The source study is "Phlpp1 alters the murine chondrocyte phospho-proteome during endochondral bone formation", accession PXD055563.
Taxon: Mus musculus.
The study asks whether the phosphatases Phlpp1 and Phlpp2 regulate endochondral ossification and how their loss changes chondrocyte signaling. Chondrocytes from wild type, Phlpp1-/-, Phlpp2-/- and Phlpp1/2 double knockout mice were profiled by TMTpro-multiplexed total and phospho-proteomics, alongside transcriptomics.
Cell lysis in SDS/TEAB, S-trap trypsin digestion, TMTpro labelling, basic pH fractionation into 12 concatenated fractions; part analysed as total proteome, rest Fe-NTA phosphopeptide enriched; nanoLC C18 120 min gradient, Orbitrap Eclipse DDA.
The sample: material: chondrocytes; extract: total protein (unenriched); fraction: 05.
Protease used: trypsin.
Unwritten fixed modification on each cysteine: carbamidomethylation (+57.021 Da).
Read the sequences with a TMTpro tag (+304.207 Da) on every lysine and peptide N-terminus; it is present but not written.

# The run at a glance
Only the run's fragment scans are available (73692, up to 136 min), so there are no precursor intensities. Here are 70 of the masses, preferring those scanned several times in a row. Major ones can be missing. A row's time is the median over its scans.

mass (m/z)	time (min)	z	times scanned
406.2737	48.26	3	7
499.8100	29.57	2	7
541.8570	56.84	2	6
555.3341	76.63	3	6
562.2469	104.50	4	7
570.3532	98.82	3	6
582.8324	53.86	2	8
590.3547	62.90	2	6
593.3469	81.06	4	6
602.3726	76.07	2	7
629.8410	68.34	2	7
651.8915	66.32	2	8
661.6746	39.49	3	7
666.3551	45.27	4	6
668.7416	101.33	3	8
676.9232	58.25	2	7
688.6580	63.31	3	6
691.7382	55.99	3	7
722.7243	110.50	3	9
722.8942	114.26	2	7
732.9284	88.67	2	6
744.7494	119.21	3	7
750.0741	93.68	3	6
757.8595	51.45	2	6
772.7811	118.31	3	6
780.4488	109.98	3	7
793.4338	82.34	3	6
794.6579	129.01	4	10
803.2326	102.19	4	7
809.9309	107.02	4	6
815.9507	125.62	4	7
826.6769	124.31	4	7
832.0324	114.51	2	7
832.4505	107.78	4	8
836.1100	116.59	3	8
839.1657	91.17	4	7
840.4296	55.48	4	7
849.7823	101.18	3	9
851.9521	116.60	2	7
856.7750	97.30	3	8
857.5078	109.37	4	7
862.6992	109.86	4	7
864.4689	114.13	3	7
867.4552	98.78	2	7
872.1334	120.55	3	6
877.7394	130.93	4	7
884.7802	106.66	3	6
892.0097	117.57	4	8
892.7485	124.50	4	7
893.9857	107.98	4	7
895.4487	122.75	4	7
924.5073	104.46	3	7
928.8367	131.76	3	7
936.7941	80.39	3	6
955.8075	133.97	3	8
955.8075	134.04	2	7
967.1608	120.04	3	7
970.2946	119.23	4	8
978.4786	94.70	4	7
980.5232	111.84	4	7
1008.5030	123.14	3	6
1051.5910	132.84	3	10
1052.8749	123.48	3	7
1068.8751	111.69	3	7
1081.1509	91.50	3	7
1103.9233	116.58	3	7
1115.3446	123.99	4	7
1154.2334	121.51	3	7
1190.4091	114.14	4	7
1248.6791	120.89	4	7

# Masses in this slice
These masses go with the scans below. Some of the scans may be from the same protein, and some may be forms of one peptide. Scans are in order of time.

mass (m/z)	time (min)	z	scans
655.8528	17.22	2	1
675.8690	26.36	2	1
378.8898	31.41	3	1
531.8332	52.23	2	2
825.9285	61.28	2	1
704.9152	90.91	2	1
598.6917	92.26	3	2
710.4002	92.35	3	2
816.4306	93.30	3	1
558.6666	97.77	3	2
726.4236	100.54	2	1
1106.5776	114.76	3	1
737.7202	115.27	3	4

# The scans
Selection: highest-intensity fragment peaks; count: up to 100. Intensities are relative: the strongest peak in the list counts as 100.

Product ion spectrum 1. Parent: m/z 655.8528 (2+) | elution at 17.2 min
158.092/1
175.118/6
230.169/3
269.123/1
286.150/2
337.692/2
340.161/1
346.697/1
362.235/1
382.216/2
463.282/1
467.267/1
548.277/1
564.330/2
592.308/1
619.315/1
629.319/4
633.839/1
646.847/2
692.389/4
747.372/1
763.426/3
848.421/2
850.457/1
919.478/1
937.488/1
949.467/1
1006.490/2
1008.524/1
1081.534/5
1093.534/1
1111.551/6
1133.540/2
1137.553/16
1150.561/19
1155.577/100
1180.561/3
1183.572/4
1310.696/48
Candidates:
#1 GTTQASSAQR (0.90)
Protein: TRIO and F-actin-binding protein (Triobp, Q99KW3)
Ions assigned: 158.092 y1-NH3 | 175.118 y1 | 286.150 y2-NH3 | 362.235 b1 | 463.282 b2 | 548.277 y5 | 564.330 b3 | 619.315 y6 | 646.847 prec-H2O(2+) | 692.389 b4 | 747.372 y7 | 763.426 b5 | 848.421 y8 | 850.457 b6 | 919.478 b7-H2O | 937.488 b7 | 949.467 y9 | 1008.524 b8 | 1310.696 prec

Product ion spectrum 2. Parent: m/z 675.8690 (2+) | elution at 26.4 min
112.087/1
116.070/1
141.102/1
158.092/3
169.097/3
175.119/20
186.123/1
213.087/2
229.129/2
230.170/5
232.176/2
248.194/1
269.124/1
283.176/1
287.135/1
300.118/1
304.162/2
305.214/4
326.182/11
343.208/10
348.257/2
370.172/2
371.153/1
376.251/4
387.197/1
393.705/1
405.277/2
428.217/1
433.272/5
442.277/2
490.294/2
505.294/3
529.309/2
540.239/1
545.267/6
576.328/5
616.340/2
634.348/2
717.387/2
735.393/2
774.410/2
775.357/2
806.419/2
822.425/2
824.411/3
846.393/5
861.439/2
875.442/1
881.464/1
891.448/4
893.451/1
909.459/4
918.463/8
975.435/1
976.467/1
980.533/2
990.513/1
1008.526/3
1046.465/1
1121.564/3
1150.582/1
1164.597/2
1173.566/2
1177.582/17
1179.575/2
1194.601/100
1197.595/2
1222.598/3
Candidates:
#1 QGSGTSSVPAR (0.99)
Protein: Solute carrier organic anion transporter family member 2A1 (Slco2a1, Q9EPT5)
Ions assigned: 112.087 immonium R-NH3 | 158.092 y1-NH3 | 175.119 y1 | 229.129 y2-NH3 | 305.214 intact tag | 326.182 y3-NH3 | 343.208 y3 | 405.277 a1 | 433.272 b1 | 442.277 y4 | 490.294 b2 | 529.309 y5 | 616.340 y6 | 634.348 b4 | 717.387 y7 | 735.393 b5 | 774.410 y8 | 822.425 b6 | 861.439 y9 | 881.464 a7 | 891.448 b7-H2O | 909.459 b7 | 918.463 y10 | 980.533 a8 | 990.513 b8-H2O | 1008.526 b8

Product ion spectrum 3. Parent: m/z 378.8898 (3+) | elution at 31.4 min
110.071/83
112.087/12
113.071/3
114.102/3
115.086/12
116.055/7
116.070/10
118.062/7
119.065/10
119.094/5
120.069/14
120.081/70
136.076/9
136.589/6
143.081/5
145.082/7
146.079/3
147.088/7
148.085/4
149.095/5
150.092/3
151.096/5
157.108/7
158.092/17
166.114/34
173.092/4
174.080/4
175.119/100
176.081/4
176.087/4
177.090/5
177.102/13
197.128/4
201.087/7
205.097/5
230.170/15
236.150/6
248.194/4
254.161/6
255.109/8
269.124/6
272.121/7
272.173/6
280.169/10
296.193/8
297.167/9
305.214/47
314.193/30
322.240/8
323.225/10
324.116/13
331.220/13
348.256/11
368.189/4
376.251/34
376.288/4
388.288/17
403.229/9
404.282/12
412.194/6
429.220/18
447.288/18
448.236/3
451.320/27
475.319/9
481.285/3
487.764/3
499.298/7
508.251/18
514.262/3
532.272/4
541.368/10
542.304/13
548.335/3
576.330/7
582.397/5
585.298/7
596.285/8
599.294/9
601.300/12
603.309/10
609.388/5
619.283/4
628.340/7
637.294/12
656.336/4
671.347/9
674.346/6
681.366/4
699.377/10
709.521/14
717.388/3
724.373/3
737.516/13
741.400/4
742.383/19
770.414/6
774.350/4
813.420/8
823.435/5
Candidates:
#1 AAELDRR (0.95)
Protein: Secretory carrier-associated membrane protein 1 (Scamp1, Q8K021)
Ions assigned: 112.087 immonium R-NH3 | 157.108 y1-H2O | 158.092 y1-NH3 | 166.114 y2(2+) | 175.119 y1 | 280.169 y4(2+) | 305.214 intact tag | 314.193 y2-NH3 | 331.220 y2 | 348.256 a1 | 376.251 b1 | 429.220 y3-NH3 | 447.288 b2 | 514.262 int ELDR | 542.304 y4-NH3 | 548.335 a3 | 576.330 b3 | 671.347 y5-NH3 | 741.400 y6-H2O | 742.383 y6-NH3

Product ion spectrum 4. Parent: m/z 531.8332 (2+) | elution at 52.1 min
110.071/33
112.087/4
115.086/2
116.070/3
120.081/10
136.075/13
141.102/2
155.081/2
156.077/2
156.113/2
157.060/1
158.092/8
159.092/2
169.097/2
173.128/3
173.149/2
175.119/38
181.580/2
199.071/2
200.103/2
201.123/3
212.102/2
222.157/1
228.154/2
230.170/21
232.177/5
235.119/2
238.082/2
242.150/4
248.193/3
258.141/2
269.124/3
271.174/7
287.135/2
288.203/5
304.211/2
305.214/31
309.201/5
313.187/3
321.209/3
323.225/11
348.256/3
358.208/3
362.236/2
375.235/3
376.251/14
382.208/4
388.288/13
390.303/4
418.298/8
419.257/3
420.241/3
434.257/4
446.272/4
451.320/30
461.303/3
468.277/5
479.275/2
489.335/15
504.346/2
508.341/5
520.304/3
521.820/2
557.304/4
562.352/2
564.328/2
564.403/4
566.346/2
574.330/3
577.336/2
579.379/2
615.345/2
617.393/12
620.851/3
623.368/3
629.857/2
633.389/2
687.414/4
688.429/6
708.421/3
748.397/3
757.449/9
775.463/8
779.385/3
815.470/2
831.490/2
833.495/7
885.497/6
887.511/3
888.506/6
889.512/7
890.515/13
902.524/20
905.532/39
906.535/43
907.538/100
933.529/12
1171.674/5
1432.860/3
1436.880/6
Candidates:
#1 ALQASLR (0.90)
#2 AIQASIR (0.05)
These differ only by I and L, which have the same mass.
Protein: Transforming acidic coiled-coil-containing protein 3 (Tacc3, Q9JJ11) (or a close relative)
Ions assigned (first sequence): 112.087 immonium R-NH3 | 158.092 y1-NH3 | 175.119 y1 | 271.174 y2-NH3 | 288.203 y2 | 305.214 intact tag | 348.256 a1 | 358.208 y3-NH3 | 375.235 y3 | 376.251 b1 | 446.272 y4 | 489.335 b2 | 557.304 y5-NH3 | 574.330 y5 | 617.393 b3 | 687.414 y6 | 688.429 b4 | 757.449 b5-H2O | 775.463 b5

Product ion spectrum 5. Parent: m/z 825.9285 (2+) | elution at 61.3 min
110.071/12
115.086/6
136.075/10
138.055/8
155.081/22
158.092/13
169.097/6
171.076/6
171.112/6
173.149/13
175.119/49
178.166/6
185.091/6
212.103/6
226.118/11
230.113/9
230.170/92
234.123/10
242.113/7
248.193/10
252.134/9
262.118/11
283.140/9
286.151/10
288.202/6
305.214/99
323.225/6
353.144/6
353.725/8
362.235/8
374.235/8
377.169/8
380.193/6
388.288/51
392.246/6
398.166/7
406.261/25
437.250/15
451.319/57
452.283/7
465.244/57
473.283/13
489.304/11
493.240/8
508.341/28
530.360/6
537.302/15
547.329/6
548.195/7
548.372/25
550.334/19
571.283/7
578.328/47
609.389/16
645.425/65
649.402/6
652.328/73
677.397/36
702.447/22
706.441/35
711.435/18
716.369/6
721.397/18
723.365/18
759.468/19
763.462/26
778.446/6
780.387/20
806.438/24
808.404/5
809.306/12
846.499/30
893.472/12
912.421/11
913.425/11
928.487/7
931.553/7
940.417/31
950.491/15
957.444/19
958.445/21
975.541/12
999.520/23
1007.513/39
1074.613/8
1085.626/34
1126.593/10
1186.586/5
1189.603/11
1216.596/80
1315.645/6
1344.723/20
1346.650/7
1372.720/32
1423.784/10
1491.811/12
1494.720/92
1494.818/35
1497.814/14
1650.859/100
Candidates:
#1 TMDAGCKPY (0.85)
Protein: Dual specificity mitogen-activated protein kinase kinase 3 (Map2k3, O09110)
Ions assigned: 136.075 immonium Y | 305.214 intact tag | 406.261 b1 | 537.302 b2 | 652.328 b3 | 711.435 y3 | 723.365 b4 | 780.387 b5 | 912.421 a6 | 913.425 a6 13C | 928.487 y5 | 940.417 b6 | 999.520 y6 | 1344.723 a7 | 1372.720 b7

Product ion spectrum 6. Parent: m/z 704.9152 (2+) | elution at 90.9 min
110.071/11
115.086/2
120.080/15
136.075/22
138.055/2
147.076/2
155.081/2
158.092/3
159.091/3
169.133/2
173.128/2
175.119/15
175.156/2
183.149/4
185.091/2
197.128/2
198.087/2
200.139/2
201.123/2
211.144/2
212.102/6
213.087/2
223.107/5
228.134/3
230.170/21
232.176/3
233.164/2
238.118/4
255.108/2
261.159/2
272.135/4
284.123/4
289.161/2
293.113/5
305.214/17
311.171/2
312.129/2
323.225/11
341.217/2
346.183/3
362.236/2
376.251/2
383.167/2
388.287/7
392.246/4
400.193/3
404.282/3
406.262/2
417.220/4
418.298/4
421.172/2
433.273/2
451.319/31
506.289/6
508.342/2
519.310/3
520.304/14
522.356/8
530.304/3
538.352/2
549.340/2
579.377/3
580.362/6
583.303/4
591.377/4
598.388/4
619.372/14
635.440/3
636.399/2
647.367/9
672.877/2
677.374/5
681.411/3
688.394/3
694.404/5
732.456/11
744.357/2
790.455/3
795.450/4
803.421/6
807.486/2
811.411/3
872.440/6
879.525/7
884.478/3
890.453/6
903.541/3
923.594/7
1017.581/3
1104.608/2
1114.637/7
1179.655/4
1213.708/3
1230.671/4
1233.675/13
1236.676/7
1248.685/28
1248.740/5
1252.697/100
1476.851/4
Candidates:
#1 SNLIFLAGNR (0.99)
Protein: Alanyl-tRNA editing protein Aarsd1 (Aarsd1, Q3THG9)
Ions assigned: 120.080 immonium F | 158.092 y1-NH3 | 175.119 y1 | 272.135 y2-NH3 | 289.161 y2 | 305.214 intact tag | 346.183 y3 | 392.246 b1 | 400.193 y4-NH3 | 417.220 y4 | 506.289 b2 | 530.304 y5 | 591.377 a3 | 619.372 b3 | 677.374 y6 | 732.456 b4 | 790.455 y7 | 879.525 b5 | 903.541 y8 | 1017.581 y9

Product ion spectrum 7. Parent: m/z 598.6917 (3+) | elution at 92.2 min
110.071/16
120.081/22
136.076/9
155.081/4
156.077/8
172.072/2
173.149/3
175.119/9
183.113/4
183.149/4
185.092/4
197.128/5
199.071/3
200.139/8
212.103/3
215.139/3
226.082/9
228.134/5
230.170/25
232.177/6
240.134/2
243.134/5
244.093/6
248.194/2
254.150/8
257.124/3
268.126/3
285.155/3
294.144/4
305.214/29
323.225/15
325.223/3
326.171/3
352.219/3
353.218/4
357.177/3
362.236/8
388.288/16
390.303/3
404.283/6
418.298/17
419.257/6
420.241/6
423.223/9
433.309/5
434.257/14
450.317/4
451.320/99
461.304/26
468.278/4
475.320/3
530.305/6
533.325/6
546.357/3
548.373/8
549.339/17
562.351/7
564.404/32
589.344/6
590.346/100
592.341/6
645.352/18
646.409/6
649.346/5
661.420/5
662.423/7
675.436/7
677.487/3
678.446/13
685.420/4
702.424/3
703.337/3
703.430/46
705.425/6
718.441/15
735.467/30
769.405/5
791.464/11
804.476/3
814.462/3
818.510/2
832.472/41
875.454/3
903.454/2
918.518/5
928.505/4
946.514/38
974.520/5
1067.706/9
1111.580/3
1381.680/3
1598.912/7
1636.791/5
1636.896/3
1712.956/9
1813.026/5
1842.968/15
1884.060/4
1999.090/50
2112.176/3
Candidates:
#1 GVEIENLGNLK (0.99)
Protein: Nuclear receptor coactivator 4 (Ncoa4, Q5U4H9)
Ions assigned: 172.072 int GN | 200.139 int NL-CO | 215.139 int EI-CO | 226.082 int EN-H2O | 228.134 int NL | 243.134 int EI | 244.093 int EN | 285.155 int NLG | 305.214 intact tag | 357.177 int IEN | 362.236 b1 | 433.309 a2 | 451.320 y1 | 461.304 b2 | 562.351 a3 | 564.404 y2 | 590.346 b3 | 661.420 y3-NH3 | 675.436 a4 | 678.446 y3 | 685.420 b4-H2O | 703.430 b4 | 718.441 y4-NH3 | 735.467 y4 | 804.476 a5 | 814.462 b5-H2O | 832.472 b5 | 918.518 a6 | 928.505 b6-H2O | 946.514 b6

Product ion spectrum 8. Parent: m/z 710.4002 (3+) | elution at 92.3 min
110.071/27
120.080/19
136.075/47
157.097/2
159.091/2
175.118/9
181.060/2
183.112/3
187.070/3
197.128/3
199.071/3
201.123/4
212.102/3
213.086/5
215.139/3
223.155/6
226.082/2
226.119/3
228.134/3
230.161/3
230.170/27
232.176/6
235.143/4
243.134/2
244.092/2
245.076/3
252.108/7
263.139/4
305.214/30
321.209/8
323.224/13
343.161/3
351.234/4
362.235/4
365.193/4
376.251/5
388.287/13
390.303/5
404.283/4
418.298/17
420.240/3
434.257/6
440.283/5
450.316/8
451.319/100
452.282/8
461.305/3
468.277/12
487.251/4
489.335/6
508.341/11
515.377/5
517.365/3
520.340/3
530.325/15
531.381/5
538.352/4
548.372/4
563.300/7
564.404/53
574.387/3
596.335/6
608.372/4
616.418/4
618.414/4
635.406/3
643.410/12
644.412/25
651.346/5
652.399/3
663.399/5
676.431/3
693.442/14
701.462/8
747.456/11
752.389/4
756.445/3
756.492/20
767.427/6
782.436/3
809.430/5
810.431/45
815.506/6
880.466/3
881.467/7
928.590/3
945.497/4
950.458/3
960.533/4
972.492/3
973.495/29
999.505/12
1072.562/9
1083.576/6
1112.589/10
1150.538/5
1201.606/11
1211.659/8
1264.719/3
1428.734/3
Candidates:
#1 YQDVYVELNHIK (0.99)
Protein: TRIO and F-actin-binding protein (Triobp, Q99KW3)
Ions assigned: 110.071 immonium H | 136.075 immonium Y | 215.139 int EL-CO | 228.134 int LN | 235.143 int VY-CO | 243.134 int EL | 244.092 int QD | 252.108 int NH | 263.139 int VY | 305.214 intact tag | 343.161 int QDV | 351.234 y3(2+) | 365.193 int LNH | 440.283 a1 | 451.319 y1 | 468.277 b1 | 564.404 y2 | 596.335 b2 | 701.462 y3 | 767.427 y10(2+) | 782.436 a4 | 810.431 b4 | 815.506 y4 | 928.590 y5 | 945.497 a5 | 973.495 b5 | 1072.562 b6 | 1201.606 b7 | 1428.734 b9

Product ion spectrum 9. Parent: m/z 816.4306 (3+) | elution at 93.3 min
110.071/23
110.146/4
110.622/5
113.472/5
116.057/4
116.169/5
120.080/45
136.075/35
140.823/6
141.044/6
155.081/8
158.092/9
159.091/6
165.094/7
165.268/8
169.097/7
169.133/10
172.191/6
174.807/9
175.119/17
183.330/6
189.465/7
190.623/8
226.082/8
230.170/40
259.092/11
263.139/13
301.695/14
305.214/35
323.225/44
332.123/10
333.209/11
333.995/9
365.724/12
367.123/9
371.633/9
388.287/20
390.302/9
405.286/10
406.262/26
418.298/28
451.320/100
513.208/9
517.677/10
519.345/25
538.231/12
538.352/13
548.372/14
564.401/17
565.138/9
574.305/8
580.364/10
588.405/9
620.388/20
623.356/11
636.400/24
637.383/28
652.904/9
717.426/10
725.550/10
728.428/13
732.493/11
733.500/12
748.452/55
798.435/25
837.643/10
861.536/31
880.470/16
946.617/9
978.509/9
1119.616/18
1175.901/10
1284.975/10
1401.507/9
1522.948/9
Candidates:
#1 TITQIEEFSDVNEGEK (0.99)
Protein: Polycomb protein Suz12 (Suz12, Q80U70)
Ions assigned: 120.080 immonium F | 305.214 intact tag | 406.262 b1 | 451.320 y1 | 519.345 b2 | 580.364 y2 | 620.388 b3 | 637.383 y3 | 748.452 b4 | 861.536 b5 | 880.470 y5 | 1119.616 b7

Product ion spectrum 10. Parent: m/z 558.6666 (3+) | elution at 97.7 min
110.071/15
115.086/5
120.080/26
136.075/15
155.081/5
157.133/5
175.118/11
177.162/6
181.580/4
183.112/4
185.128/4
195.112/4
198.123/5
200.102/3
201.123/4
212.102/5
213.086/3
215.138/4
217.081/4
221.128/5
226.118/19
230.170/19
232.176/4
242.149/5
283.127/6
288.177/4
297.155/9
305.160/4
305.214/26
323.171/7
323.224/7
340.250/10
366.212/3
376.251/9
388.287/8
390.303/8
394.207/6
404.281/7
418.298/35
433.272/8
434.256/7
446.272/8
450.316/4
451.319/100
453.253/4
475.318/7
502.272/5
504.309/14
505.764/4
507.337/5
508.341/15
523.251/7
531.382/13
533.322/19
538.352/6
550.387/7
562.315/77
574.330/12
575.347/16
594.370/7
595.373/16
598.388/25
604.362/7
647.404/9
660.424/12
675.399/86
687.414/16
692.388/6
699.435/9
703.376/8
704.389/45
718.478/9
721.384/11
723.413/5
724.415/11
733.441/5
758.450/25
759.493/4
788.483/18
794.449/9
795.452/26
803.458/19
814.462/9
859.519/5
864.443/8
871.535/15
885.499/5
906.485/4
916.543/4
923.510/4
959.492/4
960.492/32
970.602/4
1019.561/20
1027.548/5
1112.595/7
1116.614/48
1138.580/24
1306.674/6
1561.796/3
Compared with scan 4, the neutral mass is about 611.33 Da heavier. The peaks in common include scan 4's b1, y1, y4, y5 and y6.
Candidates:
#1 AQAEVLALQASLR (0.99)
Protein: Transforming acidic coiled-coil-containing protein 3 (Tacc3, Q9JJ11)
Ions assigned: 175.118 y1 | 305.214 intact tag | 376.251 b1 | 446.272 y4 | 504.309 b2 | 574.330 y5 | 575.347 b3 | 687.414 y6 | 704.389 b4 | 758.450 y7 | 803.458 b5 | 871.535 y8 | 916.543 b6 | 970.602 y9
Probably mixed in: GAEILADTFK [z=3] - 433.272 b2 | 451.319 y1 | 562.315 b3 | 598.388 y2 | 675.399 b4 | 699.435 y3 | 788.483 b5 | 814.462 y4 | 859.519 b6 | 885.499 y5

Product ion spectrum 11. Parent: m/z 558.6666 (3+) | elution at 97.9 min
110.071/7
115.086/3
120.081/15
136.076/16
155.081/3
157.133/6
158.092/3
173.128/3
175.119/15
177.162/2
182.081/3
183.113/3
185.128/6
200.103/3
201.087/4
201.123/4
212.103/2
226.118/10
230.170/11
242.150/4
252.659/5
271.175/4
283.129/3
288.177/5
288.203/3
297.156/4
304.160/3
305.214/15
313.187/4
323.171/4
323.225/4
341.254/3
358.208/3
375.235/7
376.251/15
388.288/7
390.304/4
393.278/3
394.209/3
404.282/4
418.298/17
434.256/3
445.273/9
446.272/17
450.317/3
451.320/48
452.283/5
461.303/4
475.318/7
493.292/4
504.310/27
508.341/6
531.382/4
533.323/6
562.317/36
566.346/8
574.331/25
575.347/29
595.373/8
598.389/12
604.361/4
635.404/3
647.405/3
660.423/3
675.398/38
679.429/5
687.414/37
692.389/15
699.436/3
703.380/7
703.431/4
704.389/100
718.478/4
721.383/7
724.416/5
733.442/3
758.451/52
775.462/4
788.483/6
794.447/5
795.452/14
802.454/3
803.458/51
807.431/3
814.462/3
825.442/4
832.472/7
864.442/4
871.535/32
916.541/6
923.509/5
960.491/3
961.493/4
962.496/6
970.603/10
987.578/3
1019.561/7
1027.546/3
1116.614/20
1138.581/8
The same precursor as scan 10 and at about the same time. Shared peaks include that scan's b6, y1, y4, y5, y6, y7, y8 and y9.
Candidates:
#1 AQAEVLALQASLR (0.99)
Protein: Transforming acidic coiled-coil-containing protein 3 (Tacc3, Q9JJ11)
Ions assigned: 157.133 int LA-CO | 158.092 y1-NH3 | 173.128 int SL-CO | 175.119 y1 | 183.113 int SL-H2O | 185.128 int LA | 200.103 int QA | 201.087 int AE | 201.123 int SL | 242.150 int LQ | 271.175 y2-NH3 | 288.203 y2 | 305.214 intact tag | 313.187 int ALQ | 358.208 y3-NH3 | 375.235 y3 | 376.251 b1 | 446.272 y4 | 504.310 b2 | 574.331 y5 | 575.347 b3 | 687.414 y6 | 704.389 b4 | 758.451 y7 | 775.462 a5 | 803.458 b5 | 871.535 y8 | 916.541 b6 | 970.603 y9 | 987.578 b7
Probably mixed in: GAEILADTFK [z=3] - 451.320 y1 | 562.317 b3 | 598.389 y2 | 675.398 b4 | 699.436 y3 | 788.483 b5 | 814.462 y4

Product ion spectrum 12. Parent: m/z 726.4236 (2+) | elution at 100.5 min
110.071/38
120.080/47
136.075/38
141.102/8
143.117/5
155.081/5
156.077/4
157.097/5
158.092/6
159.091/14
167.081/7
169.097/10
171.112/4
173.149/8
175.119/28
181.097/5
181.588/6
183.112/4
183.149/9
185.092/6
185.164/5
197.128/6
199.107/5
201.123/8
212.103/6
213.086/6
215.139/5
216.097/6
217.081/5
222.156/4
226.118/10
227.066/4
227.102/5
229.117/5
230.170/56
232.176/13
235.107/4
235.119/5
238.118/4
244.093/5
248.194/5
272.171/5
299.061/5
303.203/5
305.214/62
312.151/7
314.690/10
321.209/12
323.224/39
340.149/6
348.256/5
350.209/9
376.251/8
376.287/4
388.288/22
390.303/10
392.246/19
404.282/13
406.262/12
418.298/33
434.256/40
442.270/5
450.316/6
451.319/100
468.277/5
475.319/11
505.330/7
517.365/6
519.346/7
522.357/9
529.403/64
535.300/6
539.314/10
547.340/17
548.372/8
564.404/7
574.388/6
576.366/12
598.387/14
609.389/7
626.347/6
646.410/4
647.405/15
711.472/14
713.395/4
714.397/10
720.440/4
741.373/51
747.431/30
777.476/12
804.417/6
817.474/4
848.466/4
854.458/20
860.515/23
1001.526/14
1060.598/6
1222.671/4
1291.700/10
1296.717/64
Candidates:
#1 SFSDLFK (0.98)
Protein: Transforming acidic coiled-coil-containing protein 3 (Tacc3, Q9JJ11)
Ions assigned: 120.080 immonium F | 305.214 intact tag | 392.246 b1 | 451.319 y1 | 539.314 b2 | 598.387 y2 | 626.347 b3 | 711.472 y3 | 741.373 b4 | 854.458 b5 | 1001.526 b6 | 1060.598 y6

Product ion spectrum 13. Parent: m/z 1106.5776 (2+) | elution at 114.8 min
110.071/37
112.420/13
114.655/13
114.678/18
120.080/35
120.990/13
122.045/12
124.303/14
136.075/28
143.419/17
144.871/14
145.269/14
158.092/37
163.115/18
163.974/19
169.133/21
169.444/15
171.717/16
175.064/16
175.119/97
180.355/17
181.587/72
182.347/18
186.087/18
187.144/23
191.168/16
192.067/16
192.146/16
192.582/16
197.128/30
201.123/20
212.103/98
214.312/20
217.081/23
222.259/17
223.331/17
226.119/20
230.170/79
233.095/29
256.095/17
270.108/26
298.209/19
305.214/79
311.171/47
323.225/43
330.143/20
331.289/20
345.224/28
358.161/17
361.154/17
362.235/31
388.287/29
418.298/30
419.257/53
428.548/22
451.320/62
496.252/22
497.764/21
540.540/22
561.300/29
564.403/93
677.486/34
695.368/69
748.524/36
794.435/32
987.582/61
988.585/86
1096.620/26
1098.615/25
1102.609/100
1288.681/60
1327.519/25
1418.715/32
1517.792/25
Candidates:
#1 NFEVEADDLVTISELGR with an M+1 precursor (0.99)
Protein: Dual specificity mitogen-activated protein kinase kinase 3 (Map2k3, O09110)
Ions assigned: 120.080 immonium F | 158.092 y1-NH3 | 175.119 y1 | 305.214 intact tag | 345.224 y3 | 358.161 int EVE | 419.257 b1 | 561.300 y5 | 695.368 b3 | 794.435 b4 | 987.582 y9 | 988.585 y9 13C | 1102.609 y10 | 1288.681 y12 | 1418.715 b10-H2O

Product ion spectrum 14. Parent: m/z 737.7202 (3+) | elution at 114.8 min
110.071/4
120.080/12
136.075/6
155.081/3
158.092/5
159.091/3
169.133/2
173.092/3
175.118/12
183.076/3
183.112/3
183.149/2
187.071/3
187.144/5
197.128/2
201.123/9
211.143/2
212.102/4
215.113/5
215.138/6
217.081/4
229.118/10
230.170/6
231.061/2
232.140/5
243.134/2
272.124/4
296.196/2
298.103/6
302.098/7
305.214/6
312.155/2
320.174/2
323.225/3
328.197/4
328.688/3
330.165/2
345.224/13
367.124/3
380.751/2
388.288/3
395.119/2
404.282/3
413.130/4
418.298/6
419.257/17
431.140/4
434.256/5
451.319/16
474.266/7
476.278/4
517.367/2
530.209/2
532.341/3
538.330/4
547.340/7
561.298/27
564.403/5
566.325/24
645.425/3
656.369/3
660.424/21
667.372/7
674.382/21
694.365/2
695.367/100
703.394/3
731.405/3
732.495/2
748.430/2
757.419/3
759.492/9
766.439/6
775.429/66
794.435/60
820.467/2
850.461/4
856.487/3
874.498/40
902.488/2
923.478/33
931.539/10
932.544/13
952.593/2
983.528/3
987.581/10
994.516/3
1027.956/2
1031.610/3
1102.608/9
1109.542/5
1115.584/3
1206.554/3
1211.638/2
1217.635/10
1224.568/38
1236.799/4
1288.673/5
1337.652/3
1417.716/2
Candidates:
#1 NFEVEADDLVTISELGR (0.99)
Protein: Dual specificity mitogen-activated protein kinase kinase 3 (Map2k3, O09110)
Ions assigned: 120.080 immonium F | 158.092 y1-NH3 | 175.118 y1 | 183.112 int VT-H2O | 187.071 int AD | 187.144 int TI-CO | 197.128 int TI-H2O | 201.123 int VT | 215.113 y2-NH3 | 215.138 int TI | 217.081 int SE | 229.118 int EV | 231.061 int DD | 232.140 y2 | 243.134 int EL | 302.098 int ADD | 305.214 intact tag | 312.155 int ISE-H2O | 328.197 y3-NH3 | 328.688 y6-H2O(2+) | 330.165 int ISE | 345.224 y3 | 419.257 b1 | 431.140 int EADD | 474.266 y4 | 538.330 a2 | 561.298 y5 | 566.325 b2 | 656.369 y6-H2O | 667.372 a3 | 674.382 y6 | 695.367 b3 | 757.419 y7-H2O | 766.439 a4 | 775.429 y7 | 794.435 b4 | 856.487 y8-H2O | 874.498 y8 | 923.478 b5 | 987.581 y9 | 994.516 b6 | 1102.608 y10 | 1109.542 b7 | 1206.554 b8-H2O | 1217.635 y11 | 1224.568 b8 | 1288.673 y12 | 1337.652 b9 | 1417.716 y13

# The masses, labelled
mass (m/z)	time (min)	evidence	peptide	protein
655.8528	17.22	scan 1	GTTQASSAQR	Triobp
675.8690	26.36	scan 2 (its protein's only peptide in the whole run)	QGSGTSSVPAR	Slco2a1 (rests on one peptide)
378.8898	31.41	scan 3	AAELDRR	Scamp1
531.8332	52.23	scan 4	ALQASLR	Tacc3 (or a close relative)
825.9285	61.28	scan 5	TMDAGCKPY	Map2k3
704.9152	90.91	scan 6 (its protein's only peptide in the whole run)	SNLIFLAGNR	Aarsd1 (rests on one peptide)
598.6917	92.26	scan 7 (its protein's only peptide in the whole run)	GVEIENLGNLK	Ncoa4 (rests on one peptide)
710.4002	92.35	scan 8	YQDVYVELNHIK	Triobp
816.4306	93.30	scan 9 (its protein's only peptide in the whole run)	TITQIEEFSDVNEGEK	Suz12 (rests on one peptide)
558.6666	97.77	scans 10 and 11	AQAEVLALQASLR	Tacc3
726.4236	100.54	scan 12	SFSDLFK	Tacc3
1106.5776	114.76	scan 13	NFEVEADDLVTISELGR with an M+1 precursor	Map2k3
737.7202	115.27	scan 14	NFEVEADDLVTISELGR	Map2k3

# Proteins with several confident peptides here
- Scans 1 and 8: 2 peptides of TRIO and F-actin-binding protein (Triobp, Q99KW3). These scans cover residues 261-270 and 1970-1981 of its 2014 residues.
- Scans 4, 10, 11 and 12: 3 peptides of Transforming acidic coiled-coil-containing protein 3 (Tacc3, Q9JJ11). These scans cover residues 514-520 and 582-594 of its 631 residues. 1 of the peptides could also come from a close relative.
- Scans 5, 13 and 14: 2 peptides of Dual specificity mitogen-activated protein kinase kinase 3 (Map2k3, O09110). These scans cover residues 56-72 and 222-230 of its 347 residues.